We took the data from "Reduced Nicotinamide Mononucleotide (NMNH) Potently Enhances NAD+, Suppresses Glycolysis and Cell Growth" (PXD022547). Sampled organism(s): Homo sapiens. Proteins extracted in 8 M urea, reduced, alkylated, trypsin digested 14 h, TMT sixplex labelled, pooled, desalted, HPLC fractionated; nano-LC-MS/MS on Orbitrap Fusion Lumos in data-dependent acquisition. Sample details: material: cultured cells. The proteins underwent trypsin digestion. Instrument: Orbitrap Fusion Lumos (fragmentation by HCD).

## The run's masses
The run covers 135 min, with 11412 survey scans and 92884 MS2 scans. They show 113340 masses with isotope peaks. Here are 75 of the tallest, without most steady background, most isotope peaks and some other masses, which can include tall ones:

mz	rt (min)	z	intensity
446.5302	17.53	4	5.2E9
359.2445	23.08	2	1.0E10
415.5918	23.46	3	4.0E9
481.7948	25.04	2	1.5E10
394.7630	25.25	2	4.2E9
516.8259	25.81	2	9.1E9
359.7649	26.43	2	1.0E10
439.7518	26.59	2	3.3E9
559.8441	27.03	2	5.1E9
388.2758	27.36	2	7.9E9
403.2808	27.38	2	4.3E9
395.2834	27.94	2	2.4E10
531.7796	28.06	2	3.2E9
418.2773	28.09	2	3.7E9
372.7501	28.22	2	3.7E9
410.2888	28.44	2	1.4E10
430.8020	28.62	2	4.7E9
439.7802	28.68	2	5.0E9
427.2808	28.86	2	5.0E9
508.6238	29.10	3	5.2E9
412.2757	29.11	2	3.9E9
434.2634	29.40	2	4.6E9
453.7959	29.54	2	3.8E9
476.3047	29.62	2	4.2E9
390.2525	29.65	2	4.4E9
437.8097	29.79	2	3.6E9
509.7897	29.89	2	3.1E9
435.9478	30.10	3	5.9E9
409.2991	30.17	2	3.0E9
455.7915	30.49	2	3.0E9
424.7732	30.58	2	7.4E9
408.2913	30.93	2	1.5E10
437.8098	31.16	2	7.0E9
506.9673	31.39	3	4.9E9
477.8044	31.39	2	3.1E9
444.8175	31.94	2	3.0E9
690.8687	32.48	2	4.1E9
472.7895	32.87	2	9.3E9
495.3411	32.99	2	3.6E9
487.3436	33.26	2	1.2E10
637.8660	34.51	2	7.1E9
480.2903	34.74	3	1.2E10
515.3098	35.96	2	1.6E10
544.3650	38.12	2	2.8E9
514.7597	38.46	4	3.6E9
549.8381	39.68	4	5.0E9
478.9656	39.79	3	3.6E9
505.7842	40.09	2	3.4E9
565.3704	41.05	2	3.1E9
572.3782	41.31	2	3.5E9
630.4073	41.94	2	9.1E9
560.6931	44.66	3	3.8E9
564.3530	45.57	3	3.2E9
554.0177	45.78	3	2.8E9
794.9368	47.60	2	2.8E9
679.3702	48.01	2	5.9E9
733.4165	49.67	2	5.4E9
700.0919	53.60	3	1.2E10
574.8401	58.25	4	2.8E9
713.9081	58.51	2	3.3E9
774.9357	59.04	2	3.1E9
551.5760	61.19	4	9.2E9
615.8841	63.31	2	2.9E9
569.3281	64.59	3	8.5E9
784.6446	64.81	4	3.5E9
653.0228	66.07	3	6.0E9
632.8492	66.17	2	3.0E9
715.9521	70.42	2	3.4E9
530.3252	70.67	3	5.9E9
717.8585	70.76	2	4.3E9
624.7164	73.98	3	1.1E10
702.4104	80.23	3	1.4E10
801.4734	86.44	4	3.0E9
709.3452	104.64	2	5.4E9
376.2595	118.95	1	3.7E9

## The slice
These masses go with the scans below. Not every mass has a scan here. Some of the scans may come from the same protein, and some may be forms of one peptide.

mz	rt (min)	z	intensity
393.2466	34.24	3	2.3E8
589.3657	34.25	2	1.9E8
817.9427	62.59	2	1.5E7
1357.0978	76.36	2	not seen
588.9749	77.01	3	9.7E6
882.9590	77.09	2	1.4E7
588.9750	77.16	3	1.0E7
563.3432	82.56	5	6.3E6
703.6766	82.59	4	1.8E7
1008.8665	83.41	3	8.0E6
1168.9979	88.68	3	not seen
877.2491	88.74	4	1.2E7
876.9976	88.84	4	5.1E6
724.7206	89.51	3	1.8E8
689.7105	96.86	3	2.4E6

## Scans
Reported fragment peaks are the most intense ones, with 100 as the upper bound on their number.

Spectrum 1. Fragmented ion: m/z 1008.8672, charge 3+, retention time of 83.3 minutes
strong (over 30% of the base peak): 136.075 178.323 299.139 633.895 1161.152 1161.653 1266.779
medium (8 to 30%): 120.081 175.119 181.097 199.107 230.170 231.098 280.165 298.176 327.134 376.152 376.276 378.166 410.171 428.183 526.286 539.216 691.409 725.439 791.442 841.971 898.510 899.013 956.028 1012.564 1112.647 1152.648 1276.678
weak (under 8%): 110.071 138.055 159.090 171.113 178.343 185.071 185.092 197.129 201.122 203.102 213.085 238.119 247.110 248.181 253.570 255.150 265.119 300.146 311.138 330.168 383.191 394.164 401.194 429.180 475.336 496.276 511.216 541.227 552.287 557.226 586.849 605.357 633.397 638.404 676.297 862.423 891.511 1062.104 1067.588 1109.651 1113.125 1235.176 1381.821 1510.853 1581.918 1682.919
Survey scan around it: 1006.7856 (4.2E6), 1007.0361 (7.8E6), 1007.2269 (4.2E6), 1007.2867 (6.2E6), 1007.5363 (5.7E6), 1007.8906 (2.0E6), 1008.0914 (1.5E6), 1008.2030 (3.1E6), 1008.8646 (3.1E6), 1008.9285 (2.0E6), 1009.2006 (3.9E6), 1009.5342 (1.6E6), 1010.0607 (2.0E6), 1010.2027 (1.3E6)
Assignments: 376.276 = y(1) +K(tmt), 475.336 = y(2) +V, 638.404 = y(3) +Y, 725.439 = y(4) +S, 1266.779 = y(7) +PSK(tmt), 633.895 = y(7)^2, 1381.821 = y(8) +D, 691.409 = y(8)^2, 1510.853 = y(9) +E, 791.442 = y(10)^2 +A, 1682.919 = y(11) +T, 841.971 = y(11)^2, 898.510 = y(12)^2 +I, 956.028 = y(13)^2 +D, 1012.564 = y(14)^2 +L, 1062.104 = y(15)^2 +V, 1161.152 = y(17)^2 +PT, 327.134 = b(2) +YY, 428.183 = b(3) +T, 557.226 = b(4) +E, 1152.648 = y(17)-NH3^2, 410.171 = b(3)-H2O, 539.216 = b(4)-H2O, 299.139 = a(2), 171.113 = internal PT-CO, 181.097 = internal PT-H2O, 185.092 = internal PS, 199.107 = internal PT, 201.122 = internal TV, 203.102 = internal TE-CO, 213.085 = internal DP, 231.098 = internal TE, 247.110 = internal YT-H2O, 265.119 = internal YT, 280.165 = internal PTV-H2O, 298.176 = internal PTV, 330.168 = internal DIT, 378.166 = internal TEF, 526.286 = internal PTVLD, 541.227 = internal YTEF, 891.511 = internal PSK(tmt)SYV, 120.081 = imm(F), 136.075 = imm(Y), 230.170 = whole tag, 899.013 = y(12)^2 isotope, 1161.653 = y(17)^2 isotope
First choice: YYTEFPTVLDITAEDPSK(tmt)SYVK(tmt) [99%]

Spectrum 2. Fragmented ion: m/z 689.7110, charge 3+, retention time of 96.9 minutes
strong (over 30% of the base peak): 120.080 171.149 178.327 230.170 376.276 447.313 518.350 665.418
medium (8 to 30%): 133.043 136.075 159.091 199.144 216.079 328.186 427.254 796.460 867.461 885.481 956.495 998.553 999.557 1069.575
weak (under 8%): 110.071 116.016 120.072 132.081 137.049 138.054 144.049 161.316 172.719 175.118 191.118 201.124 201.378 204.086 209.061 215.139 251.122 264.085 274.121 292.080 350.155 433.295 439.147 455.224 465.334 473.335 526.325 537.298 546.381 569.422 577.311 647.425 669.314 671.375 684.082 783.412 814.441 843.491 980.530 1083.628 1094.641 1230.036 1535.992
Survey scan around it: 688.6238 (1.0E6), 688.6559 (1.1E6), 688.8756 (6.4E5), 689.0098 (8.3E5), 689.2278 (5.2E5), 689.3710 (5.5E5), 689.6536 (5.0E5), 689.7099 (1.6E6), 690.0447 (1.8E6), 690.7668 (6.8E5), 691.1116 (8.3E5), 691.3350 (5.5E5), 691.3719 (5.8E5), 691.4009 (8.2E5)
Assignments: 376.276 = y(1) +K(tmt), 447.313 = y(2) +A, 518.350 = y(3) +A, 665.418 = y(4) +F, 796.460 = y(5) +M, 199.144 = b(2) +VV, 427.254 = b(4) +LD, 526.325 = b(5) +V, 171.149 = a(2), 201.124 = internal LS, 328.186 = internal VLD, 350.155 = internal MFA, 120.080 = imm(F), 133.043 = imm(C(cam)), 230.170 = whole tag
First choice: VVLDVGC(cam)GTGILSMFAAK(tmt) [90%]

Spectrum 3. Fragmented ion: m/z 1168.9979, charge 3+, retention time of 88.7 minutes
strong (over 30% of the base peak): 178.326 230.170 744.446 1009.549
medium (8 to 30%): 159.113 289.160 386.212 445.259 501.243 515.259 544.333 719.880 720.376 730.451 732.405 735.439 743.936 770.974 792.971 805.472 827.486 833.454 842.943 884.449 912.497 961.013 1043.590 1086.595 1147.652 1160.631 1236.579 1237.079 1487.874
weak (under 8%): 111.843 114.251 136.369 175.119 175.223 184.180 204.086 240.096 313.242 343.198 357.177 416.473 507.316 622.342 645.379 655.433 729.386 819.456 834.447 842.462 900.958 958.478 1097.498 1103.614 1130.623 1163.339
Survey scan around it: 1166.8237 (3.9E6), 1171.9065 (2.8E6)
Assignments: 175.119 = y(1) +R, 289.160 = y(2) +N, 515.259 = y(4) +PE, 729.386 = y(6) +TI, 842.462 = y(7) +L, 1086.595 = y(9) +PF, 912.497 = y(16)^2, 961.013 = y(17)^2 +P, 1009.549 = y(18)^2 +P, 445.259 = b(2) +(tmt)-SQ, 544.333 = b(3) +V, 645.379 = b(4) +T, 732.405 = b(5) +S, 833.454 = b(6) +T, 1043.590 = b(8) +PI, 1130.623 = b(9) +S, 1487.874 = b(10) +K(tmt), 744.446 = b(10)^2, 792.971 = b(11)^2 +P, 735.439 = b(10)-H2O^2, 1163.339 = precursor-NH3^3, 655.433 = internal PISK(tmt), 230.170 = whole tag
First choice: (tmt)-SQVTSTPISK(tmt)PPPPLETSLPFLTIPENR [99%]

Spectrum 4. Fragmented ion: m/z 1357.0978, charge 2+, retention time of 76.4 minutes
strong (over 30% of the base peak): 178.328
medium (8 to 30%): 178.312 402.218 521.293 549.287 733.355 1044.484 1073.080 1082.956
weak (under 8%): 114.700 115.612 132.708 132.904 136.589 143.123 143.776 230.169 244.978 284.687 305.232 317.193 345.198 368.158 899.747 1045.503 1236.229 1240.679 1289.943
Assignments: 317.193 = y(3) +AAR, 733.355 = y(7), 345.198 = b(1) +(tmt)-D, 402.218 = b(2) +G, 549.287 = b(3) +F, 1044.484 = b(8), 521.293 = a(3), 230.169 = whole tag
First choice: (tmt)-DGFPGPEDFGPEENFDASEEAAR selected as M+1 [90%]

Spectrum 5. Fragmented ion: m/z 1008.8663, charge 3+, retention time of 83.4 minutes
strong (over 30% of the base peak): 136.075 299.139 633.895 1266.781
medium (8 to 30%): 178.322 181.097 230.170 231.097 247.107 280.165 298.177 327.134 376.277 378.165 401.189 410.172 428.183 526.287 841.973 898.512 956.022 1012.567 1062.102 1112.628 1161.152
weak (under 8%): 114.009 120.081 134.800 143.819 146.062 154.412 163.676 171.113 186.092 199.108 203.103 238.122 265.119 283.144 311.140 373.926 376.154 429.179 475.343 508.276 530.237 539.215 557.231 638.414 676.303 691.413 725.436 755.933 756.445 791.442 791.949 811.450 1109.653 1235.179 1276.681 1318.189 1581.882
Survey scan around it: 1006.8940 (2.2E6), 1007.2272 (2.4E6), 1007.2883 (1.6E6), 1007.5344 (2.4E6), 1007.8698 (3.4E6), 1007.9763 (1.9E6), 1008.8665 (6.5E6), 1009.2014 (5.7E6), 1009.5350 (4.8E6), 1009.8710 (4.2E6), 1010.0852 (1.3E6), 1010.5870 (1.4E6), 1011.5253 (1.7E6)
The same precursor as scan 1 and at about the same time. Shared peaks include that scan's y(8)^2, y(10)^2, y(11)^2, y(12)^2, y(13)^2, y(14)^2, y(15)^2 and y(17)^2.
Assignments: 376.277 = y(1) +K(tmt), 475.343 = y(2) +V, 638.414 = y(3) +Y, 725.436 = y(4) +S, 1266.781 = y(7) +PSK(tmt), 633.895 = y(7)^2, 691.413 = y(8)^2 +D, 755.933 = y(9)^2 +E, 1581.882 = y(10) +A, 791.442 = y(10)^2, 841.973 = y(11)^2 +T, 898.512 = y(12)^2 +I, 956.022 = y(13)^2 +D, 1012.567 = y(14)^2 +L, 1062.102 = y(15)^2 +V, 1112.628 = y(16)^2 +T, 1161.152 = y(17)^2 +P, 327.134 = b(2) +YY, 428.183 = b(3) +T, 557.231 = b(4) +E, 410.172 = b(3)-H2O, 539.215 = b(4)-H2O, 299.139 = a(2), 171.113 = internal PT-CO, 181.097 = internal PT-H2O, 199.108 = internal PT, 203.103 = internal TE-CO, 231.097 = internal TE, 247.107 = internal YT-H2O, 265.119 = internal YT, 280.165 = internal PTV-H2O, 298.177 = internal PTV, 378.165 = internal TEF, 526.287 = internal PTVLD, 120.081 = imm(F), 136.075 = imm(Y), 230.170 = whole tag, 791.949 = y(10)^2 isotope
First choice: YYTEFPTVLDITAEDPSK(tmt)SYVK(tmt) [99%]

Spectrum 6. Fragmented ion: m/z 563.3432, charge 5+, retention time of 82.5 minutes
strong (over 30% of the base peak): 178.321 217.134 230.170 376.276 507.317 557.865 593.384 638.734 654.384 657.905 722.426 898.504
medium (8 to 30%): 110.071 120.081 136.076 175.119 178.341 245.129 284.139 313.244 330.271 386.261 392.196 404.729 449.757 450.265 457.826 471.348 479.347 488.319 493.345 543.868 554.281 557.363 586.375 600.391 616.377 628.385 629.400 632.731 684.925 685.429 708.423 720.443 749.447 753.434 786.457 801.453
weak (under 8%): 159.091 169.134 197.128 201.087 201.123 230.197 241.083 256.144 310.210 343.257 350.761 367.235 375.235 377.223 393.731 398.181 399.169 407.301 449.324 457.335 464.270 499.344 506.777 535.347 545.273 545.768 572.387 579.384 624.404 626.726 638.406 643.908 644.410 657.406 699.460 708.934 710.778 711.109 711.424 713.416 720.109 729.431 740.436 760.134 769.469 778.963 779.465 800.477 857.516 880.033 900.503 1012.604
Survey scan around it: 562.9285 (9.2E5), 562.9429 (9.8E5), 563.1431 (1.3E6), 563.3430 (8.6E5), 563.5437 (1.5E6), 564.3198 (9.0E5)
Assignments: 376.276 = y(1) +K(tmt), 507.317 = y(2) +M, 654.384 = y(3) +F, 801.453 = y(4) +F, 898.504 = y(5) +P, 449.757 = y(5)^2, 628.385 = y(6)^2 +K(tmt), 684.925 = y(7)^2 +L, 749.447 = y(8)^2 +E, 343.257 = b(1) +(tmt)-I, 350.761 = b(2)^2 +K(tmt), 407.301 = b(3)^2 +L, 457.826 = b(4)^2 +T, 493.345 = b(5)^2 +A, 557.865 = b(6)^2 +E, 593.384 = b(7)^2 +A, 657.905 = b(8)^2 +E, 722.426 = b(9)^2 +E, 778.963 = b(10)^2 +L, 638.734 = b(11)^3 +K(tmt), 720.109 = b(13)^3 +PF, 713.416 = b(9)-H2O^2, 201.087 = internal AE, 217.134 = internal PF-CO, 245.129 = internal PF, 392.196 = internal PFF, 471.348 = internal K(tmt)L, 600.391 = internal ELK(tmt), 729.431 = internal EELK(tmt), 120.081 = imm(F), 230.170 = whole tag, 685.429 = y(7)^2 isotope, 720.443 = b(13)^3 isotope, 779.465 = b(10)^2 isotope
First choice: (tmt)-IK(tmt)LTAEAEELK(tmt)PFFMK(tmt) selected as M+1 [99%]

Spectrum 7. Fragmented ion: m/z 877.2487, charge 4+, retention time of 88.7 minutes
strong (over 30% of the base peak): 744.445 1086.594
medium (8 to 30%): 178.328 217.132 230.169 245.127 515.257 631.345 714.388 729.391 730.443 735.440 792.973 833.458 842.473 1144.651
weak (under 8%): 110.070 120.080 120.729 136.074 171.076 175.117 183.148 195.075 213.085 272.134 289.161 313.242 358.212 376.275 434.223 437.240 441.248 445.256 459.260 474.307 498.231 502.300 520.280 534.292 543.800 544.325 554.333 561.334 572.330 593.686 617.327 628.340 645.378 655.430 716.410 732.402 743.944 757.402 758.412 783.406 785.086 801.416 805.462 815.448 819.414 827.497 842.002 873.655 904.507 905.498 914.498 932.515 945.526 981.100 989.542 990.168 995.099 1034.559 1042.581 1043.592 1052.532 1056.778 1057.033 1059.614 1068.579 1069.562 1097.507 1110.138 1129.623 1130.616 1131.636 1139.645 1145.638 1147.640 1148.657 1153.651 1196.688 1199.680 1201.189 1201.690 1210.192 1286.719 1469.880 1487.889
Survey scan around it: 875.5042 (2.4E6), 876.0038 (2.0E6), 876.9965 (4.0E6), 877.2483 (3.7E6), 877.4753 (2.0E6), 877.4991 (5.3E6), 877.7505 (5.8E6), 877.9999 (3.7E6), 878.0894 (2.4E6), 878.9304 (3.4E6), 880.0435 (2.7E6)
Assignments: 175.117 = y(1) +R, 289.161 = y(2) +N, 515.257 = y(4) +PE, 628.340 = y(5) +I, 729.391 = y(6) +T, 842.473 = y(7) +L, 989.542 = y(8) +F, 1086.594 = y(9) +P, 543.800 = y(9)^2, 1199.680 = y(10) +L, 1286.719 = y(11) +S, 815.448 = y(14)^2 +LET, 445.256 = b(2) +(tmt)-SQ, 544.325 = b(3) +V, 645.378 = b(4) +T, 732.402 = b(5) +S, 833.458 = b(6) +T, 1043.592 = b(8) +PI, 1130.616 = b(9) +S, 1487.889 = b(10) +K(tmt), 744.445 = b(10)^2, 792.973 = b(11)^2 +P, 995.099 = b(15)^2, 1059.614 = b(16)^2 +E, 1110.138 = b(17)^2 +T, 1153.651 = b(18)^2 +S, 1210.192 = b(19)^2 +L, 272.134 = y(2)-NH3, 498.231 = y(4)-NH3, 1068.579 = y(9)-H2O, 1069.562 = y(9)-NH3, 1469.880 = b(10)-H2O, 735.440 = b(10)-H2O^2, 1144.651 = b(18)-H2O^2, 1201.189 = b(19)-H2O^2, 1201.690 = b(19)-NH3^2, 805.462 = a(6), 217.132 = internal PF-CO, 245.127 = internal PF, 358.212 = internal LPF, 437.240 = internal PPLE, 459.260 = internal PFLT, 502.300 = internal PPPPL, 534.292 = internal PPPLE, 631.345 = internal PPPPLE, 655.430 = internal PISK(tmt), 120.080 = imm(F), 230.169 = whole tag
First choice: (tmt)-SQVTSTPISK(tmt)PPPPLETSLPFLTIPENR selected as M+1 [99%]

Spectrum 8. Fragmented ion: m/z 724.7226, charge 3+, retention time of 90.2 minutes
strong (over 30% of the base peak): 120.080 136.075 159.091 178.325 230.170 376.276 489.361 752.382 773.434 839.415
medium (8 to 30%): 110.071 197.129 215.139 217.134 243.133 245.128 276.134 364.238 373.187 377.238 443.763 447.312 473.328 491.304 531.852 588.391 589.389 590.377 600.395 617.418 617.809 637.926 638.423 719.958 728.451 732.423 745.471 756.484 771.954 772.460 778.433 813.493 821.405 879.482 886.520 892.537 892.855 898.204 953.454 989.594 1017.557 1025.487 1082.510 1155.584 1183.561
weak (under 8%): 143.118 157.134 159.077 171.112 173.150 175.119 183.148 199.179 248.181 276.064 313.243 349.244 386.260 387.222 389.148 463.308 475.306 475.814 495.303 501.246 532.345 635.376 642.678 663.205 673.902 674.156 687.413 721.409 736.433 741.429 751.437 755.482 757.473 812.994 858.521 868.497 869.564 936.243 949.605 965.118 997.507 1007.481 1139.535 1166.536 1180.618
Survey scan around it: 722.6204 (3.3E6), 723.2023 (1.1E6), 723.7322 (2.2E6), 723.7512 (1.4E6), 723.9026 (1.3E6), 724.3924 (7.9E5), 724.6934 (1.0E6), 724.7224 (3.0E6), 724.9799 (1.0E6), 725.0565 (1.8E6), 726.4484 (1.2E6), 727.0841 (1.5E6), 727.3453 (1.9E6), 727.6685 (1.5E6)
Assignments: 376.276 = y(1) +K(tmt), 489.361 = y(2) +L, 617.418 = y(3) +Q, 745.471 = y(4) +Q, 892.537 = y(5) +F, 989.594 = y(6) +P, 495.303 = y(6)^2, 377.238 = b(1) +(tmt)-F, 752.382 = b(4) +PYD, 839.415 = b(5) +S, 1025.487 = b(6) +W, 1082.510 = b(7) +G, 1183.561 = b(8) +T, 600.395 = y(3)-NH3, 728.451 = y(4)-NH3, 821.405 = b(5)-H2O, 1007.481 = b(6)-H2O, 349.244 = a(1), 373.187 = internal PFQ, 389.148 = internal DSW, 501.246 = internal PFQQ, 120.080 = imm(F), 136.075 = imm(Y), 159.091 = imm(W), 230.170 = whole tag
First choice: (tmt)-FPYDSWGTPFQQLK(tmt) [99%]

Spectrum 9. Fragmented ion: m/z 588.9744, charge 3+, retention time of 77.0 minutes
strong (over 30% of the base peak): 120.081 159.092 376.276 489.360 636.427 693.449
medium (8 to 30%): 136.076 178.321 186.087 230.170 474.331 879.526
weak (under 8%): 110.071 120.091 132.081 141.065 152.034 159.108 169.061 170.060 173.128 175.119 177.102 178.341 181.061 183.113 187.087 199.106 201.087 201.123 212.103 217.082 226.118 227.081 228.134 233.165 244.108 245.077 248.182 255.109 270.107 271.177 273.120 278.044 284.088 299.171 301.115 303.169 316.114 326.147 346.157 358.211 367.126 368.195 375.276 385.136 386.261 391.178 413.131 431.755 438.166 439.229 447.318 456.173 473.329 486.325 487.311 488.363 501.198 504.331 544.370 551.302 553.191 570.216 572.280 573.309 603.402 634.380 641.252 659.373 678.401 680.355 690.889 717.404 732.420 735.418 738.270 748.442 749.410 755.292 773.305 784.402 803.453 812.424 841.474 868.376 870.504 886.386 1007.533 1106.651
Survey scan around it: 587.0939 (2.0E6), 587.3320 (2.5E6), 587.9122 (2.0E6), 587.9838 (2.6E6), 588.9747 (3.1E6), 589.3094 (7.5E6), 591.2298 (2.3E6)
Assignments: 376.276 = y(1) +K(tmt), 489.360 = y(2) +I, 636.427 = y(3) +F, 693.449 = y(4) +G, 879.526 = y(5) +W, 1106.651 = y(8) +GGI, 186.087 = b(2) +GQ, 301.115 = b(3) +D, 501.198 = b(5) +EA, 773.305 = b(9), 886.386 = b(10) +I, 431.755 = y(5)-NH3^2, 659.373 = y(11)-H2O^2, 169.061 = b(2)-NH3, 284.088 = b(3)-NH3, 413.131 = b(4)-NH3, 570.216 = b(6)-H2O, 641.252 = b(7)-H2O, 755.292 = b(9)-H2O, 868.376 = b(10)-H2O, 273.120 = a(3), 201.087 = internal EA, 217.082 = internal DE-CO, 228.134 = internal GGI, 244.108 = internal WG, 245.077 = internal DE, 299.171 = internal AGGI, 316.114 = internal DEA, 391.178 = internal WGF, 120.081 = imm(F), 159.092 = imm(W), 230.170 = whole tag
First choice: GQDEASAGGIWGFIK(tmt) [99%]

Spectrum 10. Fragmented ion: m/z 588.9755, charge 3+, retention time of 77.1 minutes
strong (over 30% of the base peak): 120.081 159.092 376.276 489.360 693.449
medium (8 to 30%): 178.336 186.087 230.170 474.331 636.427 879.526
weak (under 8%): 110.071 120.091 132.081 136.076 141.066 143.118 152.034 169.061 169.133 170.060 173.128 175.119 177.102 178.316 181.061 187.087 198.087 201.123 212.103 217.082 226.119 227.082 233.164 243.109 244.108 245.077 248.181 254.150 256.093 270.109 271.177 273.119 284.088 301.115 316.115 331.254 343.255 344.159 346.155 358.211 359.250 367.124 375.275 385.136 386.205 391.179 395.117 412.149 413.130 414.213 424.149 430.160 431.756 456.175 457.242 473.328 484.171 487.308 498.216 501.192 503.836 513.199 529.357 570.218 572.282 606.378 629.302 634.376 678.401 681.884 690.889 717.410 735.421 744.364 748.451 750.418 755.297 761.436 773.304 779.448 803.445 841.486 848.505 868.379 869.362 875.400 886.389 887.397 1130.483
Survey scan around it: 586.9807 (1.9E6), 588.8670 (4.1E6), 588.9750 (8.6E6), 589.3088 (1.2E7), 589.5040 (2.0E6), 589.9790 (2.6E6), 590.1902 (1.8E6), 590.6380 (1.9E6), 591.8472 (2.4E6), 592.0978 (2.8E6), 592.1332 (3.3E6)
The same precursor as scan 9 and at about the same time. Recurring here: that scan's b(5), b(9), b(10), y(1), y(2), y(3), y(4) and y(5).
Assignments: 376.276 = y(1) +K(tmt), 489.360 = y(2) +I, 636.427 = y(3) +F, 693.449 = y(4) +G, 879.526 = y(5) +W, 186.087 = b(2) +GQ, 301.115 = b(3) +D, 430.160 = b(4) +E, 501.192 = b(5) +A, 773.304 = b(9), 886.389 = b(10) +I, 359.250 = y(1)-NH3, 431.756 = y(5)-NH3^2, 169.061 = b(2)-NH3, 284.088 = b(3)-NH3, 412.149 = b(4)-H2O, 413.130 = b(4)-NH3, 484.171 = b(5)-NH3, 570.218 = b(6)-H2O, 755.297 = b(9)-H2O, 868.379 = b(10)-H2O, 869.362 = b(10)-NH3, 273.119 = a(3), 217.082 = internal DE-CO, 244.108 = internal WG, 245.077 = internal DE, 316.115 = internal DEA, 391.179 = internal WGF, 414.213 = internal GGIW, 120.081 = imm(F), 159.092 = imm(W), 230.170 = whole tag
First choice: GQDEASAGGIWGFIK(tmt) [99%]

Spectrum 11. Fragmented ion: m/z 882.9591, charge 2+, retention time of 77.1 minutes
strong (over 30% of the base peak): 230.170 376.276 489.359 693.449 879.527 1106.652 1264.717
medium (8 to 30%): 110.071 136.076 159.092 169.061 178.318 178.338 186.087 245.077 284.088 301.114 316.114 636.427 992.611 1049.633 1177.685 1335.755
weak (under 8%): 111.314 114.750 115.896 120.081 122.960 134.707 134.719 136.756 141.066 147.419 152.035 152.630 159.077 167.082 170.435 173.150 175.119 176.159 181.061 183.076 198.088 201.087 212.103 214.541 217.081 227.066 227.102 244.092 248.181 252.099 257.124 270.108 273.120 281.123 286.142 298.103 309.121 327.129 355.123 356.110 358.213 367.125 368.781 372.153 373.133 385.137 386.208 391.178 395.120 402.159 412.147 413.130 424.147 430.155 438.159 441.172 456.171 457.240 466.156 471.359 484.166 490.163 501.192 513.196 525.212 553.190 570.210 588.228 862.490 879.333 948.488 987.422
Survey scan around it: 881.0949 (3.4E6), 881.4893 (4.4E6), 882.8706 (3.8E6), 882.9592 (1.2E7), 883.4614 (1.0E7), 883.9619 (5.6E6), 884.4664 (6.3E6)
Same neutral mass as scan 10, at another charge and at about the same time. Shared peaks include scan 10's b(3), b(4), b(5), y(1), y(2), y(3), y(4) and y(5).
Assignments: 376.276 = y(1) +K(tmt), 489.359 = y(2) +I, 636.427 = y(3) +F, 693.449 = y(4) +G, 879.527 = y(5) +W, 992.611 = y(6) +I, 1049.633 = y(7) +G, 1106.652 = y(8) +G, 1177.685 = y(9) +A, 1264.717 = y(10) +S, 1335.755 = y(11) +A, 186.087 = b(2) +GQ, 301.114 = b(3) +D, 430.155 = b(4) +E, 501.192 = b(5) +A, 588.228 = b(6) +S, 862.490 = y(5)-NH3, 169.061 = b(2)-NH3, 284.088 = b(3)-NH3, 412.147 = b(4)-H2O, 413.130 = b(4)-NH3, 484.166 = b(5)-NH3, 570.210 = b(6)-H2O, 273.120 = a(3), 402.159 = a(4), 141.066 = internal AS-H2O, 159.077 = internal AS, 183.076 = internal EA-H2O, 201.087 = internal EA, 217.081 = internal DE-CO, 227.066 = internal DE-H2O, 244.092 = internal QD, 245.077 = internal DE, 298.103 = internal DEA-H2O, 316.114 = internal DEA, 355.123 = internal QDE-H2O, 373.133 = internal QDE, 391.178 = internal WGF, 120.081 = imm(F), 159.092 = imm(W), 230.170 = whole tag
First choice: GQDEASAGGIWGFIK(tmt) [99%]

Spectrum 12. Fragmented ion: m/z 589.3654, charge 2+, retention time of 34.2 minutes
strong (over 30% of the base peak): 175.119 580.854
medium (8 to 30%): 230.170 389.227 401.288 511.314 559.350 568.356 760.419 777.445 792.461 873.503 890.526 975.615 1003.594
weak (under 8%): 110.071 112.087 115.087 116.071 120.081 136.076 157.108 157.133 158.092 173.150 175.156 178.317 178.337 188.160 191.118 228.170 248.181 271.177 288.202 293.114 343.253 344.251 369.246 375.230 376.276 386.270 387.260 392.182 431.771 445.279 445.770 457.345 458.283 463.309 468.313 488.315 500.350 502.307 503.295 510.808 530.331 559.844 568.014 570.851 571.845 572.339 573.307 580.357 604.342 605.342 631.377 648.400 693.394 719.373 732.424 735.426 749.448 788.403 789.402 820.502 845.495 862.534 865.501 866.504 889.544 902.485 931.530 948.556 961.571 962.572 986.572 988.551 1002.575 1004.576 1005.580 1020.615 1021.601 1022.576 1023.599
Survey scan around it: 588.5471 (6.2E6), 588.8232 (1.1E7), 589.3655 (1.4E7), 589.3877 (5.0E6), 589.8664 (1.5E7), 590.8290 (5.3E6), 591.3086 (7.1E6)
Assignments: 175.119 = y(1) +R, 288.202 = y(2) +L, 401.288 = y(3) +I, 530.331 = y(4) +E, 693.394 = y(5) +Y, 792.461 = y(6) +V, 386.270 = b(1) +(tmt)-R, 648.400 = b(3) +VY, 777.445 = b(4) +E, 389.227 = b(4)^2, 890.526 = b(5) +I, 445.770 = b(5)^2, 1003.594 = b(6) +L, 502.307 = b(6)^2, 157.108 = y(1)-H2O, 158.092 = y(1)-NH3, 271.177 = y(2)-NH3, 468.313 = b(2)-NH3, 631.377 = b(3)-NH3, 760.419 = b(4)-NH3, 873.503 = b(5)-NH3, 986.572 = b(6)-NH3, 457.345 = a(2), 749.448 = a(4), 862.534 = a(5), 975.615 = a(6), 580.357 = precursor-H2O^2, 580.854 = precursor-NH3^2, 293.114 = internal YE, 392.182 = internal VYE, 112.087 = imm(R-NH3), 136.076 = imm(Y), 230.170 = whole tag
First choice: (tmt)-RVYEILR [99%]

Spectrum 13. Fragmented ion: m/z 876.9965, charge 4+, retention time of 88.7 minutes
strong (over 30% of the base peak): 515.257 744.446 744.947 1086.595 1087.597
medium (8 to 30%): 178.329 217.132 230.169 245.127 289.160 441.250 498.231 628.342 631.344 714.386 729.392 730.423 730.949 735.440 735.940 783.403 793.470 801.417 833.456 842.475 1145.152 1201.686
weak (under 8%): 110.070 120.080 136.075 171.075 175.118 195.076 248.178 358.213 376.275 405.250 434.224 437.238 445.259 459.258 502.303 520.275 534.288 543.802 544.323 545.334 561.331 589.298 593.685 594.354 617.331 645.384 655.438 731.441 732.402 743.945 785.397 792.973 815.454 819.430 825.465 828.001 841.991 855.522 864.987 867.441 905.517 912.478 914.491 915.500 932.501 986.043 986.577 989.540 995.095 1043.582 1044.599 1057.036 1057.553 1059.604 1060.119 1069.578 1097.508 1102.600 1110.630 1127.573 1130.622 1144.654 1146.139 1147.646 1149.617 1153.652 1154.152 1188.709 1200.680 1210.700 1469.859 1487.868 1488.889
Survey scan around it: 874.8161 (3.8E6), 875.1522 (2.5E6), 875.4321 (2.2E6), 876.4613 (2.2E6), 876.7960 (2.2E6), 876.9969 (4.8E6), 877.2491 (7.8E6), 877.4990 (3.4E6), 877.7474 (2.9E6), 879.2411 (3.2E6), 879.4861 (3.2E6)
The same neutral mass as scan 3, at another charge and at about the same time. Recurring here: scan 3's b(10)^2, b(11)^2, y(1), y(2), y(4), y(6), y(7) and y(9).
Assignments: 175.118 = y(1) +R, 289.160 = y(2) +N, 515.257 = y(4) +PE, 628.342 = y(5) +I, 729.392 = y(6) +T, 842.475 = y(7) +L, 989.540 = y(8) +F, 1086.595 = y(9) +P, 543.802 = y(9)^2, 815.454 = y(14)^2, 445.259 = b(2) +(tmt)-SQ, 544.323 = b(3) +V, 645.384 = b(4) +T, 732.402 = b(5) +S, 833.456 = b(6) +T, 1043.582 = b(8) +PI, 1130.622 = b(9) +S, 1487.868 = b(10) +K(tmt), 744.446 = b(10)^2, 792.973 = b(11)^2 +P, 995.095 = b(15)^2, 1059.604 = b(16)^2 +E, 1153.652 = b(18)^2 +TS, 498.231 = y(4)-NH3, 1069.578 = y(9)-NH3, 714.386 = b(5)-H2O, 1469.859 = b(10)-H2O, 735.440 = b(10)-H2O^2, 735.940 = b(10)-NH3^2, 986.577 = b(15)-NH3^2, 1144.654 = b(18)-H2O^2, 1145.152 = b(18)-NH3^2, 1201.686 = b(19)-NH3^2, 217.132 = internal PF-CO, 245.127 = internal PF, 358.213 = internal LPF, 405.250 = internal PPPL, 437.238 = internal PPLE, 459.258 = internal PFLT, 502.303 = internal PPPPL, 534.288 = internal PPPLE, 631.344 = internal PPPPLE, 655.438 = internal PISK(tmt), 120.080 = imm(F), 230.169 = whole tag, 744.947 = b(10)^2 isotope, 793.470 = b(11)^2 isotope, 1087.597 = y(9) isotope, 1154.152 = b(18)^2 isotope
First choice: (tmt)-SQVTSTPISK(tmt)PPPPLETSLPFLTIPENR [99%]

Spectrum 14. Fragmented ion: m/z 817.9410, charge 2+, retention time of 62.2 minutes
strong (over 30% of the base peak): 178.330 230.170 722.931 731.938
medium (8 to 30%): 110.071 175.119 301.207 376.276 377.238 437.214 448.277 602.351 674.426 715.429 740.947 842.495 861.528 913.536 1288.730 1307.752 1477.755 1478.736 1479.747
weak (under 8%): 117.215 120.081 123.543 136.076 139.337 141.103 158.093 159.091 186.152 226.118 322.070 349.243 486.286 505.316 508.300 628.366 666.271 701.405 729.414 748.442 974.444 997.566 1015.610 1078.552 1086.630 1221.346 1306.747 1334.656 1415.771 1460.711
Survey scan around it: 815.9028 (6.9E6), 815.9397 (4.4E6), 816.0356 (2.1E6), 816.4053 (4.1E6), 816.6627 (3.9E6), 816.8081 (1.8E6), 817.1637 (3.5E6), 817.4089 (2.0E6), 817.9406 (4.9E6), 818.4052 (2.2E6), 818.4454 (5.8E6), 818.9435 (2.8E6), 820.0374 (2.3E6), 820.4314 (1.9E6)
Assignments: 175.119 = y(1) +R, 437.214 = y(3) +FD, 1078.552 = y(10), 1334.656 = y(13) +GQA, 301.207 = b(1) +(tmt)-A, 486.286 = b(3) +GQ, 628.366 = b(5) +AA, 729.414 = b(6) +T, 842.495 = b(7) +L, 913.536 = b(8) +A, 158.093 = y(1)-NH3, 120.081 = imm(F), 230.170 = whole tag
First choice: (tmt)-AGQAATLALGDFDR [85%]; else another sequence or form [15%]

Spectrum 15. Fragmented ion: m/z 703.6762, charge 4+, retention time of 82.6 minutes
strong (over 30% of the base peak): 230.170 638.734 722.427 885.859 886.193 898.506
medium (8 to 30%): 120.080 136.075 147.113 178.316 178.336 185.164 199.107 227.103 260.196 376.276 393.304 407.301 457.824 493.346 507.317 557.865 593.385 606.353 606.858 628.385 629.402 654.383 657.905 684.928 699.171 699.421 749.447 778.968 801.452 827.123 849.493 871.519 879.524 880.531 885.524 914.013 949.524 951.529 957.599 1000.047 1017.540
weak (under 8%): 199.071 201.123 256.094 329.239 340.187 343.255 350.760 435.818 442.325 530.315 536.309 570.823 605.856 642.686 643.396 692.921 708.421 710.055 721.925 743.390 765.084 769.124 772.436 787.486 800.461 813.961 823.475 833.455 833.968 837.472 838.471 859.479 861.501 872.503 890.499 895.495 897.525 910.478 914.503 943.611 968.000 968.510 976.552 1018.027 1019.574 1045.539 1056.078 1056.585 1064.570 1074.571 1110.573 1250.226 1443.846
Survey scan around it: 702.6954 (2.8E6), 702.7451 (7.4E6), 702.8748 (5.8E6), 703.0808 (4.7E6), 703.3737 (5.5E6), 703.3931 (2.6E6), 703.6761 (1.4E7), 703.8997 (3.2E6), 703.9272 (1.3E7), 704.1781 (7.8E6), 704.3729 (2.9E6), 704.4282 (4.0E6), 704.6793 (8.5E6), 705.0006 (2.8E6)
Assignments: 376.276 = y(1) +K(tmt), 507.317 = y(2) +M, 654.383 = y(3) +F, 801.452 = y(4) +F, 898.506 = y(5) +P, 628.385 = y(6)^2 +K(tmt), 684.928 = y(7)^2 +L, 749.447 = y(8)^2 +E, 813.961 = y(9)^2 +E, 849.493 = y(10)^2 +A, 914.013 = y(11)^2 +E, 949.524 = y(12)^2 +A, 1000.047 = y(13)^2 +T, 1056.585 = y(14)^2 +L, 343.255 = b(1) +(tmt)-I, 350.760 = b(2)^2 +K(tmt), 407.301 = b(3)^2 +L, 457.824 = b(4)^2 +T, 493.346 = b(5)^2 +A, 557.865 = b(6)^2 +E, 593.385 = b(7)^2 +A, 657.905 = b(8)^2 +E, 1443.846 = b(9) +E, 722.427 = b(9)^2, 778.968 = b(10)^2 +L, 957.599 = b(11)^2 +K(tmt), 638.734 = b(11)^3, 769.124 = b(14)^3 +PFF, 699.171 = precursor-H2O^4, 699.421 = precursor-NH3^4, 120.080 = imm(F), 230.170 = whole tag
First choice: (tmt)-IK(tmt)LTAEAEELK(tmt)PFFMK(tmt) [99%]

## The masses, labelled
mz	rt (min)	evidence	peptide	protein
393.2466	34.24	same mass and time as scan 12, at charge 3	(tmt)-RVYEILR	HAT1
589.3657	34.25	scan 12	(tmt)-RVYEILR	HAT1
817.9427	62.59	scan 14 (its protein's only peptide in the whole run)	(tmt)-AGQAATLALGDFDR	GTPBP2 (rests on one peptide)
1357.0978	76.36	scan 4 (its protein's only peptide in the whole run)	(tmt)-DGFPGPEDFGPEENFDASEEAAR selected as M+1	WDR33 (rests on one peptide)
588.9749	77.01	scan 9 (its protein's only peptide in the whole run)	GQDEASAGGIWGFIK(tmt)	PRRC1 (rests on one peptide)
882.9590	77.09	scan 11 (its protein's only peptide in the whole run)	GQDEASAGGIWGFIK(tmt)	PRRC1 (rests on one peptide)
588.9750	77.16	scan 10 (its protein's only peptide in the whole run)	GQDEASAGGIWGFIK(tmt)	PRRC1 (rests on one peptide)
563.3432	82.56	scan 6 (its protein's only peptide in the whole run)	(tmt)-IK(tmt)LTAEAEELK(tmt)PFFMK(tmt) selected as M+1	SOAT1 (rests on one peptide)
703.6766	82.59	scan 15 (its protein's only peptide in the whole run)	(tmt)-IK(tmt)LTAEAEELK(tmt)PFFMK(tmt)	SOAT1 (rests on one peptide)
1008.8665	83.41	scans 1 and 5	YYTEFPTVLDITAEDPSK(tmt)SYVK(tmt)	HAT1
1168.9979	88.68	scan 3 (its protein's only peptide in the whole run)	(tmt)-SQVTSTPISK(tmt)PPPPLETSLPFLTIPENR	KANK1 (rests on one peptide)
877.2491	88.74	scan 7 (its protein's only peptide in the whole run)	(tmt)-SQVTSTPISK(tmt)PPPPLETSLPFLTIPENR selected as M+1	KANK1 (rests on one peptide)
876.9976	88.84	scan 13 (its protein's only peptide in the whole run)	(tmt)-SQVTSTPISK(tmt)PPPPLETSLPFLTIPENR	KANK1 (rests on one peptide)
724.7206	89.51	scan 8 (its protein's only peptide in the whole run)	(tmt)-FPYDSWGTPFQQLK(tmt)	MAP2K6 (rests on one peptide)
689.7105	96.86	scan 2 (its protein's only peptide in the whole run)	VVLDVGC(cam)GTGILSMFAAK(tmt)	PRMT3 (rests on one peptide)

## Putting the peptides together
- Scans 1, 5 and 12: 2 peptides of Histone acetyltransferase type B catalytic subunit (HAT1, O14929). These scans cover residues 263-284 and 330-336 of its 419 residues.